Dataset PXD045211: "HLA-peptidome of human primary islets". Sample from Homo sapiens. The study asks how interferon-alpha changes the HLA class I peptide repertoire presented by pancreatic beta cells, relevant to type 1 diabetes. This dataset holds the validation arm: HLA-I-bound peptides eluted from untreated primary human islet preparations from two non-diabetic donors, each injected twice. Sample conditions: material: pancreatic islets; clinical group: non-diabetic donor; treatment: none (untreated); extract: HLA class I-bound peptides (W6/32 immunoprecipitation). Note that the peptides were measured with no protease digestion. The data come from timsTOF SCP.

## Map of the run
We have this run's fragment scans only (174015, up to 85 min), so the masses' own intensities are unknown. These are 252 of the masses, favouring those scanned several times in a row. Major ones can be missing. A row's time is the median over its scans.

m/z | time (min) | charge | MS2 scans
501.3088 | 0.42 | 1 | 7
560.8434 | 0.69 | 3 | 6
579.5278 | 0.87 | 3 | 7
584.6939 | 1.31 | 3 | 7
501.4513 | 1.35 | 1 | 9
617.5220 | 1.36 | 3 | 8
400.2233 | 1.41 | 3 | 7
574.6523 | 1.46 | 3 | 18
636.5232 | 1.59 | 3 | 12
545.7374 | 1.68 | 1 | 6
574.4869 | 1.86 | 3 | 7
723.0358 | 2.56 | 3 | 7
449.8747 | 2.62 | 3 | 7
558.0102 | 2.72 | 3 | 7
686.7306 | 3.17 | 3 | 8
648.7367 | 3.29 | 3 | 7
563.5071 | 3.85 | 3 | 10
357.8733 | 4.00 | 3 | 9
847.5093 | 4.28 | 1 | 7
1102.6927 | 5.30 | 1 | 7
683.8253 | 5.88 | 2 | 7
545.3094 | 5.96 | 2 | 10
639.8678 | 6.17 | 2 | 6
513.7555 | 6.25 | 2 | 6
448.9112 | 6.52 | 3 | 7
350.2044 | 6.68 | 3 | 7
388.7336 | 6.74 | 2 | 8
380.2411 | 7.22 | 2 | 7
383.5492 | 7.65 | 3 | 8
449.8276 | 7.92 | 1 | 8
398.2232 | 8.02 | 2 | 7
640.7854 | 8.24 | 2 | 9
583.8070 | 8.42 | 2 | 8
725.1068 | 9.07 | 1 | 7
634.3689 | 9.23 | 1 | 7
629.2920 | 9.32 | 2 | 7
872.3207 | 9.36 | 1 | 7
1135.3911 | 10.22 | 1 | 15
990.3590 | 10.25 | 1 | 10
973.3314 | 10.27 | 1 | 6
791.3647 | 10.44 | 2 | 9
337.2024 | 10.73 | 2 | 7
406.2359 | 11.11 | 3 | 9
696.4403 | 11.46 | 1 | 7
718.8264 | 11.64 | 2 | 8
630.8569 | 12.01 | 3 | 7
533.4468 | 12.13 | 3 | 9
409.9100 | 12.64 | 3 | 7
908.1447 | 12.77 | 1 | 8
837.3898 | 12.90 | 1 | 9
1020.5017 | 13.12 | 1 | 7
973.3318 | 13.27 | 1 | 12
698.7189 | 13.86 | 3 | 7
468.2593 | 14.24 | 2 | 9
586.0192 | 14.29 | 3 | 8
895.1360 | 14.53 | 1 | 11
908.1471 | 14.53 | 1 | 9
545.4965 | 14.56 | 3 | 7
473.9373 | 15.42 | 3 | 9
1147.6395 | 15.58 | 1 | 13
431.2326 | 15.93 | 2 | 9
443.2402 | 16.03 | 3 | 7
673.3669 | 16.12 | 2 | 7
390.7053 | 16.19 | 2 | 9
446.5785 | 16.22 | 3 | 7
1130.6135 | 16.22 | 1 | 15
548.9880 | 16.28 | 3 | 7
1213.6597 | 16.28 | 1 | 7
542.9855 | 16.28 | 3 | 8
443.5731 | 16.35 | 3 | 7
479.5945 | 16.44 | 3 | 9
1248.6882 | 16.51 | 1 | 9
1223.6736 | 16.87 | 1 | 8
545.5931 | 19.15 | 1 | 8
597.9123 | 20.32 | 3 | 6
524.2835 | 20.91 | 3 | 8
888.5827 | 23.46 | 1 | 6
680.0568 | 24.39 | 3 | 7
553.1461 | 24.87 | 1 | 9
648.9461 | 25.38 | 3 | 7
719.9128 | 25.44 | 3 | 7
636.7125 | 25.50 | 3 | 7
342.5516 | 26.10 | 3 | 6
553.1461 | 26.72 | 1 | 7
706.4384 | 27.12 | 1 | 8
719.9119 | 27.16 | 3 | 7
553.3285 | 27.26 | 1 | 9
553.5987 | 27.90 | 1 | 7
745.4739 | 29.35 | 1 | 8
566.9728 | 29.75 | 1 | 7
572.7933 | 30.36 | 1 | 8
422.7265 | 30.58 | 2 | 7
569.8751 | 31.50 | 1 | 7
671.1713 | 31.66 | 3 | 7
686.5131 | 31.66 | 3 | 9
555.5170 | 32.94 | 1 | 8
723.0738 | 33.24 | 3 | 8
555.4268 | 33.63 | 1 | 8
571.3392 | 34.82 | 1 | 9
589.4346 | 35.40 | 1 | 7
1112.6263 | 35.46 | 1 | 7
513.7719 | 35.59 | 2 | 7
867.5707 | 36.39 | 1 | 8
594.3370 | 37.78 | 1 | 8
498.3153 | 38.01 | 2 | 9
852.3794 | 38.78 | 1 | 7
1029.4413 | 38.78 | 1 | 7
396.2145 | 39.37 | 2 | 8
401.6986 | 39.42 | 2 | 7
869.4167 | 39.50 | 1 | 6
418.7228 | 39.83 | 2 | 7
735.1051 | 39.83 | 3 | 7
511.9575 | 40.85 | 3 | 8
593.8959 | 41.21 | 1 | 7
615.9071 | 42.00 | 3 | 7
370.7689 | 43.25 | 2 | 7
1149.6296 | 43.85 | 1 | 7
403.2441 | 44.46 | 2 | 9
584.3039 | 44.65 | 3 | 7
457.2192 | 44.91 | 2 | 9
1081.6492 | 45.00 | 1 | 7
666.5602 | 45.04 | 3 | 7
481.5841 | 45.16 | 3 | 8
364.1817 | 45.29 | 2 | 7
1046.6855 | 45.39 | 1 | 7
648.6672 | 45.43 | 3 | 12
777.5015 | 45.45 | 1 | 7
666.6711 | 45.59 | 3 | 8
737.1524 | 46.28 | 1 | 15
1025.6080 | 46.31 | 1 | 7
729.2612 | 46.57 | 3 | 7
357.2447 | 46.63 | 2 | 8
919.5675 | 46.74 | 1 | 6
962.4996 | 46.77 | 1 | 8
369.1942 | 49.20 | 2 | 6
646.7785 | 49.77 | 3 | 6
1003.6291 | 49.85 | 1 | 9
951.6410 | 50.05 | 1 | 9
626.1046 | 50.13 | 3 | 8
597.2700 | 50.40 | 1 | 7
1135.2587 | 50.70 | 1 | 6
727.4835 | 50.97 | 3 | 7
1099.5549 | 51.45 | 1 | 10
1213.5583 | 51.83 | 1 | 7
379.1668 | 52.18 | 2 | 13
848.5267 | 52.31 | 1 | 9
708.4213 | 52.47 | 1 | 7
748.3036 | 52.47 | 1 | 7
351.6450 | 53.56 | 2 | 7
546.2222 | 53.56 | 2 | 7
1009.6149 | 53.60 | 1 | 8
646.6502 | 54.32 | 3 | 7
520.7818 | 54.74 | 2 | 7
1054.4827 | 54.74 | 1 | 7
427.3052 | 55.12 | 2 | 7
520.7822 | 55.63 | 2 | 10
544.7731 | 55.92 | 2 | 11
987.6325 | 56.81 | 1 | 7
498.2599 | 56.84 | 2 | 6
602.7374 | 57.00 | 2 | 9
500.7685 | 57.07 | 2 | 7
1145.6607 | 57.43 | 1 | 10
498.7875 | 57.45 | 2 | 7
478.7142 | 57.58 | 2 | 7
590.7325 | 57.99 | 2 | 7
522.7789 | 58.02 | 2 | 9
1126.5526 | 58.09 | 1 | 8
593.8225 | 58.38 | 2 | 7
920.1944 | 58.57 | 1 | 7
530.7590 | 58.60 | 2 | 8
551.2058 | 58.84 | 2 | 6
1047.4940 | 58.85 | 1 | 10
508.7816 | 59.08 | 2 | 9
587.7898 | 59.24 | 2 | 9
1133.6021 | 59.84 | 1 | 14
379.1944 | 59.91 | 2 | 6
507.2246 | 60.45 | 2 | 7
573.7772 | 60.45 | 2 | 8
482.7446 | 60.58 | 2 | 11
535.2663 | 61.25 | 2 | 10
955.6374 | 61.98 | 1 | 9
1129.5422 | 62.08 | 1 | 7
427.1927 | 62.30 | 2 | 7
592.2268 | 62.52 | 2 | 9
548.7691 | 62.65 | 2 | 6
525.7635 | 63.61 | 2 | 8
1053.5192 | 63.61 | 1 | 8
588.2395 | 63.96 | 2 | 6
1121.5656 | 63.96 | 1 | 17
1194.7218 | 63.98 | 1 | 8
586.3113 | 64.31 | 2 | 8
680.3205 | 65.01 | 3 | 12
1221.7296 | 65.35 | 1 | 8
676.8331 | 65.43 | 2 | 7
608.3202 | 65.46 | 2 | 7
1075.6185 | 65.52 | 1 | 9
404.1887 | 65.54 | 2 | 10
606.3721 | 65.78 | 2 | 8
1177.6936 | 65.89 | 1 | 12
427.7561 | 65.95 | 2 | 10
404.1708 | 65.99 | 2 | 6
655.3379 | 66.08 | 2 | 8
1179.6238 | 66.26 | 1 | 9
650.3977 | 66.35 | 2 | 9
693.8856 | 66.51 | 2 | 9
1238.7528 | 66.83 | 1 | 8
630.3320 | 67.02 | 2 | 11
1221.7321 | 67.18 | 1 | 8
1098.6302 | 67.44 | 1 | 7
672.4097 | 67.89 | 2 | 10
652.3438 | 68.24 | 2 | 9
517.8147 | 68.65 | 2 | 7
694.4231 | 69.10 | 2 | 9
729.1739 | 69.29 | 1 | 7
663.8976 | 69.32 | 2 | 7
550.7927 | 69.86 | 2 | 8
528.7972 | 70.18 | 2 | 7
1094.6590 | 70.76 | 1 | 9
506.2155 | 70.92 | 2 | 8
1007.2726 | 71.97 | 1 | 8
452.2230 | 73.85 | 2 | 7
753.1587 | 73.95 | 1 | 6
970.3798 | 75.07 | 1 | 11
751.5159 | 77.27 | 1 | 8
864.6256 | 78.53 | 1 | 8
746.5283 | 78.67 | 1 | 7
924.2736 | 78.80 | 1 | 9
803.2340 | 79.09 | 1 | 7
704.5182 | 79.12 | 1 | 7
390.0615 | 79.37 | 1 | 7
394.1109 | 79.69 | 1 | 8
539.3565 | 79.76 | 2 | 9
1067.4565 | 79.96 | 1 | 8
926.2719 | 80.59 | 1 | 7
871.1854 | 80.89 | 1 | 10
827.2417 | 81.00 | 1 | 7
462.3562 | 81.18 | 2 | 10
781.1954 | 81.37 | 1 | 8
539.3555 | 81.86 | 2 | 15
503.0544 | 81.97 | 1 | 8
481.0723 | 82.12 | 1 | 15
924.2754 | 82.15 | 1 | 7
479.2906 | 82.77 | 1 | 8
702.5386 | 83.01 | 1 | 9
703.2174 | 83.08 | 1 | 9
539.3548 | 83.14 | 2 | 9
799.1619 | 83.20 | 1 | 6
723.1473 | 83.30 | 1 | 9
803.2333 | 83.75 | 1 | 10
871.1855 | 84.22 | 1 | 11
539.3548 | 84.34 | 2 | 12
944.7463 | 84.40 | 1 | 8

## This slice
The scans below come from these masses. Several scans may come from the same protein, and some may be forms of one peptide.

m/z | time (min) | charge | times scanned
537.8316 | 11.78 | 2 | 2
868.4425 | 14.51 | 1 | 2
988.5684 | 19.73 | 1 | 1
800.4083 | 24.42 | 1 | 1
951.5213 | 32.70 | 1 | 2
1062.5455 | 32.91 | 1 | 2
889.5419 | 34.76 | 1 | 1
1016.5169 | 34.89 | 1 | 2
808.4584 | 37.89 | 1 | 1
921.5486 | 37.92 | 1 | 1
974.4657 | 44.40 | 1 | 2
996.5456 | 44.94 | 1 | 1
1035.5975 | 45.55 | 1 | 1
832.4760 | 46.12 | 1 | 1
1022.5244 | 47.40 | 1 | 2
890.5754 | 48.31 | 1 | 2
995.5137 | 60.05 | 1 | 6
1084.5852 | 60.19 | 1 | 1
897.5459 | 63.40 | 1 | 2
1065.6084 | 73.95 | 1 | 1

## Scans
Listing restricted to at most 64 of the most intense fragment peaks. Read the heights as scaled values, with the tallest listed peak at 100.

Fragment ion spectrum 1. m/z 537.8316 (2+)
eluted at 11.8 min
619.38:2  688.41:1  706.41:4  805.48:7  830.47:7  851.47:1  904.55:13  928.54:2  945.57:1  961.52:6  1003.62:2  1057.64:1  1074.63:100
Candidates, best first:
1) AVVVSKSGSLK 99%
Source protein: Nucleolar and coiled-body phosphoprotein 1 (NOLC1, Q14978)
Peak identities: 619.38 y6; 706.41 y7; 805.48 y8; 904.55 y9; 1003.62 y10; 928.54 b10; 688.41 y7-H2O

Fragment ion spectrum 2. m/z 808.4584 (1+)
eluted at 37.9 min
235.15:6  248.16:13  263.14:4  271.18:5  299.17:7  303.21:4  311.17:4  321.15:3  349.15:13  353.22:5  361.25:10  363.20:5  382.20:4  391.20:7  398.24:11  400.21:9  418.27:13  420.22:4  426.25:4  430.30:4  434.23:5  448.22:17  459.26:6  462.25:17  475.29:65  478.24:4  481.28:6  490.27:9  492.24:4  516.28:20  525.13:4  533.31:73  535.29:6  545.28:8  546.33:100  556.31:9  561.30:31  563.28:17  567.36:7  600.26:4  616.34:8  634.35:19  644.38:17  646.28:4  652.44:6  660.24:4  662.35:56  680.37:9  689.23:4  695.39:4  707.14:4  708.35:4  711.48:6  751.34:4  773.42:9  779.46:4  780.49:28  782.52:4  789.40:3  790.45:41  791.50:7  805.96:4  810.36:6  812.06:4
Candidates, best first:
1) YVAGGLTK 99%
Source protein: Kelch-like protein 24 (KLHL24, Q6TFL4)
Peak identities: 248.16 y2; 361.25 y3; 418.27 y4; 475.29 y5; 546.33 y6; 263.14 b2; 391.20 b4; 448.22 b5; 561.30 b6; 662.35 b7; 235.15 a2; 363.20 a4; 420.22 a5; 533.31 a6; 634.35 a7; 790.45 parent-H2O; 299.17 internal AGGL

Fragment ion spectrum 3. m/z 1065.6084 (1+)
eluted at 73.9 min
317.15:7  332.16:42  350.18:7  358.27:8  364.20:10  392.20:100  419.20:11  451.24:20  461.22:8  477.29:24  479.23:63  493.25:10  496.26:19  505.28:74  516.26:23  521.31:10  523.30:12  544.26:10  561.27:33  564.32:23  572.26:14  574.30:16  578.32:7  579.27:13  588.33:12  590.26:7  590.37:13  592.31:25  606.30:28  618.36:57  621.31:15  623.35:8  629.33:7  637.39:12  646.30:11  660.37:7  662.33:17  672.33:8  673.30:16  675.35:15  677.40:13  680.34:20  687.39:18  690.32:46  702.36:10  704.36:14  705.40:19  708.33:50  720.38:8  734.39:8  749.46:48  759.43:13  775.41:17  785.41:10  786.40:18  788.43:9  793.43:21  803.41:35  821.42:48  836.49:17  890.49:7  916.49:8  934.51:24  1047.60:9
Candidates, best first:
1) TQSPFFLLL 99%
Source protein: Mucin-1 (MUC1, P15941)
Peak identities: 358.27 y3; 749.46 y6; 836.49 y7; 317.15 b3; 561.27 b5; 708.33 b6; 821.42 b7; 934.51 b8; 690.32 b6-H2O; 803.41 b7-H2O; 916.49 b8-H2O; 680.34 a6; 793.43 a7; 1047.60 parent-H2O; 332.16 internal SPF; 392.20 internal PFF; 479.23 internal SPFF; 505.28 internal PFFL; 521.31 internal FFLL; 618.36 internal PFFLL

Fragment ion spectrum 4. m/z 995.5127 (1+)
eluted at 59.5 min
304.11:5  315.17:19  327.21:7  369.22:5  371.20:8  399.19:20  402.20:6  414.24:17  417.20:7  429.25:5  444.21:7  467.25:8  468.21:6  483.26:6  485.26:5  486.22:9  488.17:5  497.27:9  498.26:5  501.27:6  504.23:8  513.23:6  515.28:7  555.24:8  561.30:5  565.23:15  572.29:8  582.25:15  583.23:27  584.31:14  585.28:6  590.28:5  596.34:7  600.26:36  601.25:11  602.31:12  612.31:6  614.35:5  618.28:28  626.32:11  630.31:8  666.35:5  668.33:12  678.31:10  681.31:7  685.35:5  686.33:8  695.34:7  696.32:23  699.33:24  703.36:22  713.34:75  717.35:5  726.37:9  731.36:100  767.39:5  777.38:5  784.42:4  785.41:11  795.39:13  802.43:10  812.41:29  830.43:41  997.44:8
Candidates, best first:
1) ESSISNLVF 95%
Source protein: Transcription factor SOX-4 (SOX4, Q06945)
Peak identities: 304.11 b3; 417.20 b4; 504.23 b5; 618.28 b6; 731.36 b7; 830.43 b8; 561.30 y5-H2O; 399.19 b4-H2O; 486.22 b5-H2O; 600.26 b6-H2O; 601.25 b6-NH3; 590.28 a6; 703.36 a7; 802.43 a8; 315.17 internal ISN; 327.21 internal NLV; 402.20 internal SISN; 414.24 internal SNLV

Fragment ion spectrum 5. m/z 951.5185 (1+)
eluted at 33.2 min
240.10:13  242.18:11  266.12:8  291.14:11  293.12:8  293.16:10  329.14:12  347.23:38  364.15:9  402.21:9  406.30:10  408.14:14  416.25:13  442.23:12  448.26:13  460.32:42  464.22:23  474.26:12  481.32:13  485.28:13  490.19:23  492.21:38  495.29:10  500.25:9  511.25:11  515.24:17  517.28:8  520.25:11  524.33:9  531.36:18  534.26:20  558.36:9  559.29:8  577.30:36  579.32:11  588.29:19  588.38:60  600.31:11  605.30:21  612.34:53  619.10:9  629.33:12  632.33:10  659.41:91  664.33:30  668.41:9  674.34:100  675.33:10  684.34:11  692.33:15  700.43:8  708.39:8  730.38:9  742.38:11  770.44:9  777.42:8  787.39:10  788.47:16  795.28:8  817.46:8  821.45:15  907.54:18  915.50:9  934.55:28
Candidates, best first:
1) YEAGALSLK 99%
Source protein: Alsin (ALS2, Q96Q42)
Peak identities: 347.23 y3; 460.32 y4; 531.36 y5; 588.38 y6; 659.41 y7; 788.47 y8; 293.12 b2; 364.15 b3; 492.21 b5; 605.30 b6; 692.33 b7; 242.18 y2-H2O; 770.44 y8-H2O; 787.39 b8-H2O; 464.22 a5; 577.30 a6; 664.33 a7

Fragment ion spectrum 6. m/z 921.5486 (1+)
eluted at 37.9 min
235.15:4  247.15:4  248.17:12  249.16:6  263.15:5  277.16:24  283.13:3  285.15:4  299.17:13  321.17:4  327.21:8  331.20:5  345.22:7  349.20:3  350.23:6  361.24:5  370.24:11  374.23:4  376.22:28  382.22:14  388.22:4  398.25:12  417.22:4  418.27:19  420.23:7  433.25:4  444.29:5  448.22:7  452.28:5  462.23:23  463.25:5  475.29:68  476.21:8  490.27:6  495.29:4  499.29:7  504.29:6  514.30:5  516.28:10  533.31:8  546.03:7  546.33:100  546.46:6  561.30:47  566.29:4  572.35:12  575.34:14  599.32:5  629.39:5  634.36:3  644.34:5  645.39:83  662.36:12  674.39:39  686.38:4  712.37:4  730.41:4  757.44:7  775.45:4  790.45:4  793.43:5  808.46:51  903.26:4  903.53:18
Relative to scan 2, this peptide measures about 113.09 Da heavier. The peaks in common include that scan's y2, y3, y4, y5 and y6. Moved by the same mass: scan 2's b2 to 376.22 (b3 here), b4 to 504.29 (b5 here), b5 to 561.30 (b6 here), b6 to 674.39 (b7 here), b7 to 775.45 (b8 here).
Candidates, best first:
1) IYVAGGLTK 99%
Source protein: Kelch-like protein 24 (KLHL24, Q6TFL4)
Peak identities: 248.17 y2; 361.24 y3; 418.27 y4; 475.29 y5; 546.33 y6; 645.39 y7; 808.46 y8; 277.16 b2; 376.22 b3; 504.29 b5; 561.30 b6; 674.39 b7; 775.45 b8; 790.45 y8-H2O; 757.44 b8-H2O; 249.16 a2; 533.31 a6; 903.53 parent-H2O; 285.15 internal VAGG; 299.17 internal AGGL

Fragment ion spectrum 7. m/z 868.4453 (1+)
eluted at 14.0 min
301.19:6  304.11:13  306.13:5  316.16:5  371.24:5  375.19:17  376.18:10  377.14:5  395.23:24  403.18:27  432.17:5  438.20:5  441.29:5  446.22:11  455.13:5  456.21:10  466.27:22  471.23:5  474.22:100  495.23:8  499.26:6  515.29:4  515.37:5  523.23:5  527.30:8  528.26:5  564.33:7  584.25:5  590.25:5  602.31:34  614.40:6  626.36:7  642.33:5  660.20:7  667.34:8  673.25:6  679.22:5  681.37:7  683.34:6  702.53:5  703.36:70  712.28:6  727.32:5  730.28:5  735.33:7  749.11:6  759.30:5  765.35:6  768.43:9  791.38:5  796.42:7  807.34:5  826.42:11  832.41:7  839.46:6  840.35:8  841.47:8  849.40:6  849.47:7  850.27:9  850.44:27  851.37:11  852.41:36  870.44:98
Candidates, best first:
1) STDVAKTF 70%
2) SSDIAKTF 25%
The fragments do not clearly separate these candidates.
Source protein: Plastin-2 (LCP1, P13796), if the peptide is right
Peak identities for the first candidate: 395.23 y3; 466.27 y4; 304.11 b3; 403.18 b4; 474.22 b5; 602.31 b6; 703.36 b7; 456.21 b5-H2O; 375.19 a4; 446.22 a5

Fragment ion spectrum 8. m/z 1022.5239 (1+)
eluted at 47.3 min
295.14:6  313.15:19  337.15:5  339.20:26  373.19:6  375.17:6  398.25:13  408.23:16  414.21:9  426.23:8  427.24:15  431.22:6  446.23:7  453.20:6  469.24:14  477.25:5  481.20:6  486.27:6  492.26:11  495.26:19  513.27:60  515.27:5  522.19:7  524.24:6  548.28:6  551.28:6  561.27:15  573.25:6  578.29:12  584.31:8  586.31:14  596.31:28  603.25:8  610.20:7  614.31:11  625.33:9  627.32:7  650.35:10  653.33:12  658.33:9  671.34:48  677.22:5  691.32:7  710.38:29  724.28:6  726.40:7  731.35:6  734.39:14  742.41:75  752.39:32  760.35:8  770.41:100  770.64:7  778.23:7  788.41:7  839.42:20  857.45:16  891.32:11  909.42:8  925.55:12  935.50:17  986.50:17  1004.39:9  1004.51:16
Candidates, best first:
1) SPQLSTGVSF 99%
Source protein: Mucin-1 (MUC1, P15941)
Peak identities: 710.38 y7; 935.50 y9; 313.15 b3; 426.23 b4; 513.27 b5; 614.31 b6; 671.34 b7; 770.41 b8; 857.45 b9; 492.26 y5-H2O; 495.26 b5-H2O; 596.31 b6-H2O; 653.33 b7-H2O; 752.39 b8-H2O; 839.42 b9-H2O; 742.41 a8; 1004.51 parent-H2O; 339.20 internal PQL; 584.31 internal PQLSTG

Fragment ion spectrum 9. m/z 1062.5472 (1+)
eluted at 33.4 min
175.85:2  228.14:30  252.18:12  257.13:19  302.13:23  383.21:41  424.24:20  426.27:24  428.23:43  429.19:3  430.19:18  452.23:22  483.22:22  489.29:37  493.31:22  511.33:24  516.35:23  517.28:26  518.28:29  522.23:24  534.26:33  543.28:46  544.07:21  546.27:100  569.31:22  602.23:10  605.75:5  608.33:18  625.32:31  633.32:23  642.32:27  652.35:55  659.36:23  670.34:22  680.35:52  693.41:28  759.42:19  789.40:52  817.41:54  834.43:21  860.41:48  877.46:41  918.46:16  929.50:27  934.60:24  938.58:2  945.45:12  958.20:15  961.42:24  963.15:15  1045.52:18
Candidates, best first:
1) GQAFLYHQV 99%
Source protein: tRNA pseudouridine(38/39) synthase (PUS3, Q9BZE2)
Peak identities: 383.21 y3; 546.27 y4; 659.36 y5; 877.46 y7; 257.13 b3; 517.28 b5; 680.35 b6; 817.41 b7; 945.45 b8; 228.14 y2-H2O; 642.32 y5-NH3; 789.40 y6-NH3; 489.29 a5; 652.35 a6; 1045.52 parent-NH3; 429.19 internal YHQ

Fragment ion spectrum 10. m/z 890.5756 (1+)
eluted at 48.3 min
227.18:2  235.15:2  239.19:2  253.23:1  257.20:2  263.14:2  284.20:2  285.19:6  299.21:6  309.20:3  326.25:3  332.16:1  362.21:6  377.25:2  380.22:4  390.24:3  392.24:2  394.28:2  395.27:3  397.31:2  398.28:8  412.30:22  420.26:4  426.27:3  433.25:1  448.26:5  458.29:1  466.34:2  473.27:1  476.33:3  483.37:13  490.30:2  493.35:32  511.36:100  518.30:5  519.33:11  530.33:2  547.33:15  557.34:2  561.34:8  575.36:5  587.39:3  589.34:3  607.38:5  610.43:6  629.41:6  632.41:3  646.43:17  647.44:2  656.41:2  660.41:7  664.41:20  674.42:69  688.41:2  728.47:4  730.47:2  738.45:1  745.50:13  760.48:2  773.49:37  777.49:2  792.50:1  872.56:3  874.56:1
Candidates, best first:
1) LLGKVYVV 99%
Source protein: Kelch-like protein 24 (KLHL24, Q6TFL4)
Peak identities: 380.22 y3; 607.38 y5; 664.41 y6; 777.49 y7; 227.18 b2; 284.20 b3; 412.30 b4; 511.36 b5; 674.42 b6; 773.49 b7; 362.21 y3-H2O; 394.28 b4-H2O; 395.27 b4-NH3; 493.35 b5-H2O; 656.41 b6-H2O; 483.37 a5; 646.43 a6; 745.50 a7; 872.56 parent-H2O; 235.15 internal VY-CO; 263.14 internal VY; 285.19 internal GKV; 299.21 internal LGK; 398.28 internal LGKV; 448.26 internal GKVY; 490.30 internal KVYV; 647.44 a6 13C

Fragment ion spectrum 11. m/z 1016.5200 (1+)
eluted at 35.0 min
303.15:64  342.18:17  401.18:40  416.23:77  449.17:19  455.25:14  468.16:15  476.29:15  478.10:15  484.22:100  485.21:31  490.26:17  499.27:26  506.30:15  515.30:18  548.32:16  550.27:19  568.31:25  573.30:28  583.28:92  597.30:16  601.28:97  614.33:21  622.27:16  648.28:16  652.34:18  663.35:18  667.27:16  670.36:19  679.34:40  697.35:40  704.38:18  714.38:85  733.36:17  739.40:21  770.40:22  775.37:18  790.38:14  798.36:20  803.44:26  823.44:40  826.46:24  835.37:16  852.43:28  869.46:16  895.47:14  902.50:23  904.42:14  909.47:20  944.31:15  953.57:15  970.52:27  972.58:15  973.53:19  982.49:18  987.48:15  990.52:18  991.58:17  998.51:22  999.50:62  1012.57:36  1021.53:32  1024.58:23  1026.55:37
Candidates, best first:
1) TNQGTVIHF 99%
Source protein: Transcription factor BTF3 (BTF3, P20290)
Peak identities: 303.15 y2; 416.23 y3; 515.30 y4; 401.18 b4; 601.28 b6; 714.38 b7; 484.22 b5-H2O; 485.21 b5-NH3; 583.28 b6-H2O; 697.35 b7-NH3; 573.30 a6; 998.51 parent-H2O; 999.50 parent-NH3

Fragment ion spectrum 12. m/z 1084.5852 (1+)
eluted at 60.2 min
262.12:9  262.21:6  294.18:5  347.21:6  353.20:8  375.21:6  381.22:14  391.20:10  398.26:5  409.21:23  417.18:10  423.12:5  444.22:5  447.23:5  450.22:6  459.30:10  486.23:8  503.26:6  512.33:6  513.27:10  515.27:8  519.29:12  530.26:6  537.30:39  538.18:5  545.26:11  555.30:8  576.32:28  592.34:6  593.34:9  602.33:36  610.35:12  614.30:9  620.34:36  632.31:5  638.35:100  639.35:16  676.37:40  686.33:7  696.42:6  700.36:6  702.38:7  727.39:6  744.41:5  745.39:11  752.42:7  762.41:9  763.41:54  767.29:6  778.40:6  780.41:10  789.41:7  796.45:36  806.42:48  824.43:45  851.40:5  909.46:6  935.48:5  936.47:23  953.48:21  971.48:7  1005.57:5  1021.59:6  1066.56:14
Candidates, best first:
1) (-17.03)-QPLSKTWEL 99%
Source protein: E3 ubiquitin-protein ligase RING2 (RNF2, Q99496)
Peak identities: 447.23 y3; 676.37 y5; 763.41 y6; 409.21 b4; 537.30 b5; 638.35 b6; 824.43 b7; 953.48 b8; 530.26 y4-H2O; 745.39 y6-H2O; 391.20 b4-H2O; 519.29 b5-H2O; 620.34 b6-H2O; 806.42 b7-H2O; 935.48 b8-H2O; 936.47 b8-NH3; 294.18 a3; 381.22 a4; 610.35 a6; 796.45 a7; 1066.56 parent-H2O; 417.18 internal TWE; 639.35 b6 13C

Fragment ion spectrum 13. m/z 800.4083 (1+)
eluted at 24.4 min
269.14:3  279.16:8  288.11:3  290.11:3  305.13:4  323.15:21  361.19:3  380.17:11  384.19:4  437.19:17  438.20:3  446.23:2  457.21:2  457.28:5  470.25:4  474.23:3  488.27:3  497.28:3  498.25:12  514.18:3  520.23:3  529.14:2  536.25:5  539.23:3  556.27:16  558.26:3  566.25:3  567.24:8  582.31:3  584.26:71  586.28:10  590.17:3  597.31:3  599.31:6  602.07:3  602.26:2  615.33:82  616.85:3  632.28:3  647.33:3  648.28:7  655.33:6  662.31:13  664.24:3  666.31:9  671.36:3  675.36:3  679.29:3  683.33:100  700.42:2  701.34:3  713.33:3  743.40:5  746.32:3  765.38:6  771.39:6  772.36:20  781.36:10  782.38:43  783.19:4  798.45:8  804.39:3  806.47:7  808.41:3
Candidates, best first:
1) GQHGGFVV 99%
Source protein: SWI/SNF-related matrix-associated actin-dependent regulator of chromatin subfamily E member 1-related (HMG20B, Q9P0W2)
Peak identities: 615.33 y6; 743.40 y7; 323.15 b3; 380.17 b4; 437.19 b5; 584.26 b6; 683.33 b7; 566.25 b6-H2O; 567.24 b6-NH3; 666.31 b7-NH3; 556.27 a6; 655.33 a7; 782.38 parent-H2O; 361.19 internal GGFV; 438.20 b5 13C

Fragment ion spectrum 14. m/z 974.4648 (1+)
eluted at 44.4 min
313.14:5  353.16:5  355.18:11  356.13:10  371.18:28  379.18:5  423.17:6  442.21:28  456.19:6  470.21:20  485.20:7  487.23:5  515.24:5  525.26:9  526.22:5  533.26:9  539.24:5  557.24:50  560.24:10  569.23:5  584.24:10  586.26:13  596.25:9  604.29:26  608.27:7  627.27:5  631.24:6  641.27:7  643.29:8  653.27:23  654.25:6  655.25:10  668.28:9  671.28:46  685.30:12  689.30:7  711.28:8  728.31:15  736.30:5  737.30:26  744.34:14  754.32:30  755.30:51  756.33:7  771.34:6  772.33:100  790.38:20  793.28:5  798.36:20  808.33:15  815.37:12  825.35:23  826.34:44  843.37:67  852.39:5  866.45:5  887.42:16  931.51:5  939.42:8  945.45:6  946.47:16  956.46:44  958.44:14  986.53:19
Candidates, best first:
1) SPWADNTAL 99%
Source protein: Cilia- and flagella-associated protein 298 (CFAP298, P57076)
Peak identities: 533.26 y5; 604.29 y6; 790.38 y7; 887.42 y8; 371.18 b3; 442.21 b4; 557.24 b5; 671.28 b6; 772.33 b7; 843.37 b8; 515.24 y5-H2O; 539.24 b5-H2O; 653.27 b6-H2O; 654.25 b6-NH3; 754.32 b7-H2O; 755.30 b7-NH3; 825.35 b8-H2O; 826.34 b8-NH3; 643.29 a6; 744.34 a7; 815.37 a8; 956.46 parent-H2O; 355.18 internal PWA; 470.21 internal PWAD; 584.24 internal PWADN; 685.30 internal PWADNT

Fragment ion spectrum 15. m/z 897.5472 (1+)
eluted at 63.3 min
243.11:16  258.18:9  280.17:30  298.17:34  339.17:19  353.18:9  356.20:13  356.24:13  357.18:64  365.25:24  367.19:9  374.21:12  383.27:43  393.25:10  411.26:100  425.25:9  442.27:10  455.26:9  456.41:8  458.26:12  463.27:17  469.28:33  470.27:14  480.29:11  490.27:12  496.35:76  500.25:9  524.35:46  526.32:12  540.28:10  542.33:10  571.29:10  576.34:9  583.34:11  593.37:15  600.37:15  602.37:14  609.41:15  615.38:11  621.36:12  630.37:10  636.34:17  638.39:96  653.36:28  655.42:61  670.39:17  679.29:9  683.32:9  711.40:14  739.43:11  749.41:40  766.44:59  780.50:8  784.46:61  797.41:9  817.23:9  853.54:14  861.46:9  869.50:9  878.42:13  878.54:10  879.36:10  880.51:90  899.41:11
Candidates, best first:
1) LPSILNQL 99%
Source protein: Transcription factor BTF3 (BTF3, P20290)
Peak identities: 374.21 y3; 600.37 y5; 784.46 y7; 298.17 b3; 411.26 b4; 524.35 b5; 638.39 b6; 766.44 b7; 356.20 y3-H2O; 469.28 y4-H2O; 470.27 y4-NH3; 583.34 y5-NH3; 670.39 y6-NH3; 393.25 b4-H2O; 621.36 b6-NH3; 749.41 b7-NH3; 383.27 a4; 496.35 a5; 880.51 parent-NH3; 243.11 internal NQ; 653.36 internal PSILNQ

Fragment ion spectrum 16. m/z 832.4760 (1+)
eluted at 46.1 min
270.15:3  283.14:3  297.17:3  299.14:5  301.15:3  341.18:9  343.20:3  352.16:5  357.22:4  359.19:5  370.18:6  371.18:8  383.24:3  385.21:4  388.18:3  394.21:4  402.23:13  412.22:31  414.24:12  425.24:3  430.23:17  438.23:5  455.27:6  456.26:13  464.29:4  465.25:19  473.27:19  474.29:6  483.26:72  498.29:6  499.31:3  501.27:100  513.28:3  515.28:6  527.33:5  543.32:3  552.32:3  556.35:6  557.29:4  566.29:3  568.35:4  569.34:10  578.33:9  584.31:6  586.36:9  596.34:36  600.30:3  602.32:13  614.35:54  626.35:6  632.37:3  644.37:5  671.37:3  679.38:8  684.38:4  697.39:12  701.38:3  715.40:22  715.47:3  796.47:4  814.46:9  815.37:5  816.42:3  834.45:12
Candidates, best first:
1) SLSAAAITV 95%
Source protein: Protein diaphanous homolog 1 (DIAPH1, O60610)
Peak identities: 474.29 y5; 632.37 y7; 359.19 b4; 430.23 b5; 501.27 b6; 614.35 b7; 715.40 b8; 527.33 y6-H2O; 341.18 b4-H2O; 412.22 b5-H2O; 483.26 b6-H2O; 596.34 b7-H2O; 697.39 b8-H2O; 402.23 a5; 473.27 a6; 586.36 a7; 814.46 parent-H2O; 301.15 internal SAAA; 343.20 internal LSAA; 357.22 internal AAIT

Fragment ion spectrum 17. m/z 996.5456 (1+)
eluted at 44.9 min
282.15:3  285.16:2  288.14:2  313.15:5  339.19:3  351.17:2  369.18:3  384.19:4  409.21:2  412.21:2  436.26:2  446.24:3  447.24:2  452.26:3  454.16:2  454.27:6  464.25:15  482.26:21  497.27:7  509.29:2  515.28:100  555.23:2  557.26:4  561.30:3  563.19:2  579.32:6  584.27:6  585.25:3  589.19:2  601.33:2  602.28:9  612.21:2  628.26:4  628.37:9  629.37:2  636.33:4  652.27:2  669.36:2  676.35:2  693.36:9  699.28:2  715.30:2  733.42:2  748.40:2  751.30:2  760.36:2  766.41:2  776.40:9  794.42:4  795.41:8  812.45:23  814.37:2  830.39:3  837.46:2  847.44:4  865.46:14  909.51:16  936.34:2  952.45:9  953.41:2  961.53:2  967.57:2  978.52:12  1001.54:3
Candidates, best first:
1) SPPSLPGGTAI 99%
Source protein: Protein diaphanous homolog 1 (DIAPH1, O60610)
Peak identities: 515.28 y6; 628.37 y7; 812.45 y9; 909.51 y10; 282.15 b3; 369.18 b4; 482.26 b5; 579.32 b6; 636.33 b7; 693.36 b8; 794.42 b9; 865.46 b10; 497.27 y6-H2O; 464.25 b5-H2O; 561.30 b6-H2O; 776.40 b9-H2O; 847.44 b10-H2O; 454.27 a5; 766.41 a9; 837.46 a10; 978.52 parent-H2O; 313.15 internal PGGT; 384.19 internal PGGTA; 452.26 internal PSLPG; 629.37 y7 13C

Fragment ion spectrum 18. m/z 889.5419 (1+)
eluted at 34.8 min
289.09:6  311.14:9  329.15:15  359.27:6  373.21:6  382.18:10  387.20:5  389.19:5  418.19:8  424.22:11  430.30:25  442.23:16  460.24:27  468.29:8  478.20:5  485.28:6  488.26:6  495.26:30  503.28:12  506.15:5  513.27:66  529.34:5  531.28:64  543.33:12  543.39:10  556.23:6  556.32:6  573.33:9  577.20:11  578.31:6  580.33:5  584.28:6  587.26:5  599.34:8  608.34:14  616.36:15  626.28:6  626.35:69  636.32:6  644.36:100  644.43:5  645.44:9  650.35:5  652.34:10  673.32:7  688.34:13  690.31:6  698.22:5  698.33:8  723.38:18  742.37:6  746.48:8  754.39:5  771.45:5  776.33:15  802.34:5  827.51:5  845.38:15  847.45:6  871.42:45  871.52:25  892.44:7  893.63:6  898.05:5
Candidates, best first:
1) SGTTIALKV 99%
Source protein: Protein diaphanous homolog 1 (DIAPH1, O60610)
Peak identities: 359.27 y3; 430.30 y4; 543.39 y5; 644.43 y6; 460.24 b5; 531.28 b6; 644.36 b7; 329.15 b4-H2O; 442.23 b5-H2O; 513.27 b6-H2O; 626.35 b7-H2O; 503.28 a6; 616.36 a7; 871.52 parent-H2O; 373.21 internal GTTI

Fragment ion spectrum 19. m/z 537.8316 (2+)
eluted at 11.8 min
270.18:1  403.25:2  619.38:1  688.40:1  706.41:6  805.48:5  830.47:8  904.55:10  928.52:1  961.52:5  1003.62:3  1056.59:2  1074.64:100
Same precursor as scan 1 and at about the same time. Shared peaks include scan 1's y6, y7, y8, y9 and y10.
Candidates, best first:
1) AVVVSKSGSLK 99%
Source protein: Nucleolar and coiled-body phosphoprotein 1 (NOLC1, Q14978)
Peak identities: 619.38 y6; 706.41 y7; 805.48 y8; 403.25 y8^2+; 904.55 y9; 1003.62 y10; 270.18 b3; 688.40 y7-H2O

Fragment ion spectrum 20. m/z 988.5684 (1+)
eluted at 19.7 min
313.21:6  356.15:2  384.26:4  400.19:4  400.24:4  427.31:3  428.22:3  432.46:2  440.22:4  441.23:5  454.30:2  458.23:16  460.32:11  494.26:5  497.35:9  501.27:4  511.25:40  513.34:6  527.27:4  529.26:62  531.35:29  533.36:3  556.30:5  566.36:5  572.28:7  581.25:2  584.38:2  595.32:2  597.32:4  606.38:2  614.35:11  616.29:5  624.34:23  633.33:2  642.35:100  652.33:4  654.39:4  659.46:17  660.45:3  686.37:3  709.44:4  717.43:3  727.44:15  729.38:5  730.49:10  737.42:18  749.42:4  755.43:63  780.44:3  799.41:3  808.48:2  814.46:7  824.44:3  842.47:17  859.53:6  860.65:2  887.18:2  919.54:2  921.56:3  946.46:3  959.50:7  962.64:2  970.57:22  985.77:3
Candidates, best first:
1) EEAKAIISK 99%
Source protein: Cilia- and flagella-associated protein 298 (CFAP298, P57076)
Peak identities: 460.32 y4; 531.35 y5; 659.46 y6; 730.49 y7; 859.53 y8; 458.23 b4; 529.26 b5; 642.35 b6; 755.43 b7; 842.47 b8; 513.34 y5-H2O; 440.22 b4-H2O; 511.25 b5-H2O; 624.34 b6-H2O; 737.42 b7-H2O; 501.27 a5; 614.35 a6; 727.44 a7; 970.57 parent-H2O; 384.26 internal AKAI

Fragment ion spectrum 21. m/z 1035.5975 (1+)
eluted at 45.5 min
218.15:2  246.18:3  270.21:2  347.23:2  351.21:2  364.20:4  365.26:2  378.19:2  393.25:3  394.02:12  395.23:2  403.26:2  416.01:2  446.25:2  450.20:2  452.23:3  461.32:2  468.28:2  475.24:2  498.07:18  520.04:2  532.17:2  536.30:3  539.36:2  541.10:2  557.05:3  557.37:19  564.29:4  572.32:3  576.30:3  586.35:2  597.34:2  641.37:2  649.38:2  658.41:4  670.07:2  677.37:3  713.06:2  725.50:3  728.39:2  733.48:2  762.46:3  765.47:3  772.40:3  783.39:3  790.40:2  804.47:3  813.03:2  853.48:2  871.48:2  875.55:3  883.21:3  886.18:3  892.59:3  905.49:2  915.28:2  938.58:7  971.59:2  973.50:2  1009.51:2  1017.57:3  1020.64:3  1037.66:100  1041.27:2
Candidates, best first:
1) VMFTPLTVK 99%
Source protein: Eukaryotic translation initiation factor 3 subunit F (EIF3F, O00303)
Peak identities: 246.18 y2; 347.23 y3; 557.37 y5; 658.41 y6; 378.19 b3; 576.30 b5; 790.40 b7; 539.36 y5-H2O; 641.37 y6-NH3; 772.40 b7-H2O; 871.48 b8-H2O; 1017.57 parent-H2O

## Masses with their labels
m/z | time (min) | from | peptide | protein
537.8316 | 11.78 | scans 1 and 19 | AVVVSKSGSLK | NOLC1
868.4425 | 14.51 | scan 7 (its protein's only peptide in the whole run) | STDVAKTF (uncertain) | LCP1, if the peptide is right (rests on one peptide)
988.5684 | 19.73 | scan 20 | EEAKAIISK | CFAP298
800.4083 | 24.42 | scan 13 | GQHGGFVV | HMG20B
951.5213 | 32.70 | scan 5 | YEAGALSLK | ALS2
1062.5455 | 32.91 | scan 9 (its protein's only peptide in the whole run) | GQAFLYHQV | PUS3 (rests on one peptide)
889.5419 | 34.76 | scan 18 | SGTTIALKV | DIAPH1
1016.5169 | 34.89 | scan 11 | TNQGTVIHF | BTF3
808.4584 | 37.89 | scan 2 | YVAGGLTK | KLHL24
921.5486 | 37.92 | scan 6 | IYVAGGLTK | KLHL24
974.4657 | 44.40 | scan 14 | SPWADNTAL | CFAP298
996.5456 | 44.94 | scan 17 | SPPSLPGGTAI | DIAPH1
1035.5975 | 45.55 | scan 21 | VMFTPLTVK | EIF3F
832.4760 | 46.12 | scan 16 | SLSAAAITV | DIAPH1
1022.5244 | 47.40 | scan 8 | SPQLSTGVSF | MUC1
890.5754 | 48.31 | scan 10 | LLGKVYVV | KLHL24
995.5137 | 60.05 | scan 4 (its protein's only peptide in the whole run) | ESSISNLVF | SOX4 (rests on one peptide)
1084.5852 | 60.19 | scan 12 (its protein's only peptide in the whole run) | (-17.03)-QPLSKTWEL | RNF2 (rests on one peptide)
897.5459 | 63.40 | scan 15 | LPSILNQL | BTF3
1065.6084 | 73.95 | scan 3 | TQSPFFLLL | MUC1

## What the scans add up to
- Scans 2, 6 and 10: 3 peptides of Kelch-like protein 24 (KLHL24, Q6TFL4). These scans cover residues 405-412 and 504-512 of its 600 residues.
- Scans 3 and 8: 2 peptides of Mucin-1 (MUC1, P15941). These scans cover residues 5-13 and 1033-1042 of its 1255 residues.
- Scans 11 and 15: 2 peptides of Transcription factor BTF3 (BTF3, P20290). These scans cover residues 110-118 and 147-154 of its 206 residues.
- Scans 14 and 20: 2 peptides of Cilia- and flagella-associated protein 298 (CFAP298, P57076). These scans cover residues 117-125 and 267-275 of its 290 residues.
- Scans 16, 17 and 18: 3 peptides of Protein diaphanous homolog 1 (DIAPH1, O60610). These scans cover residues 304-312, 564-572 and 629-639 of its 1272 residues.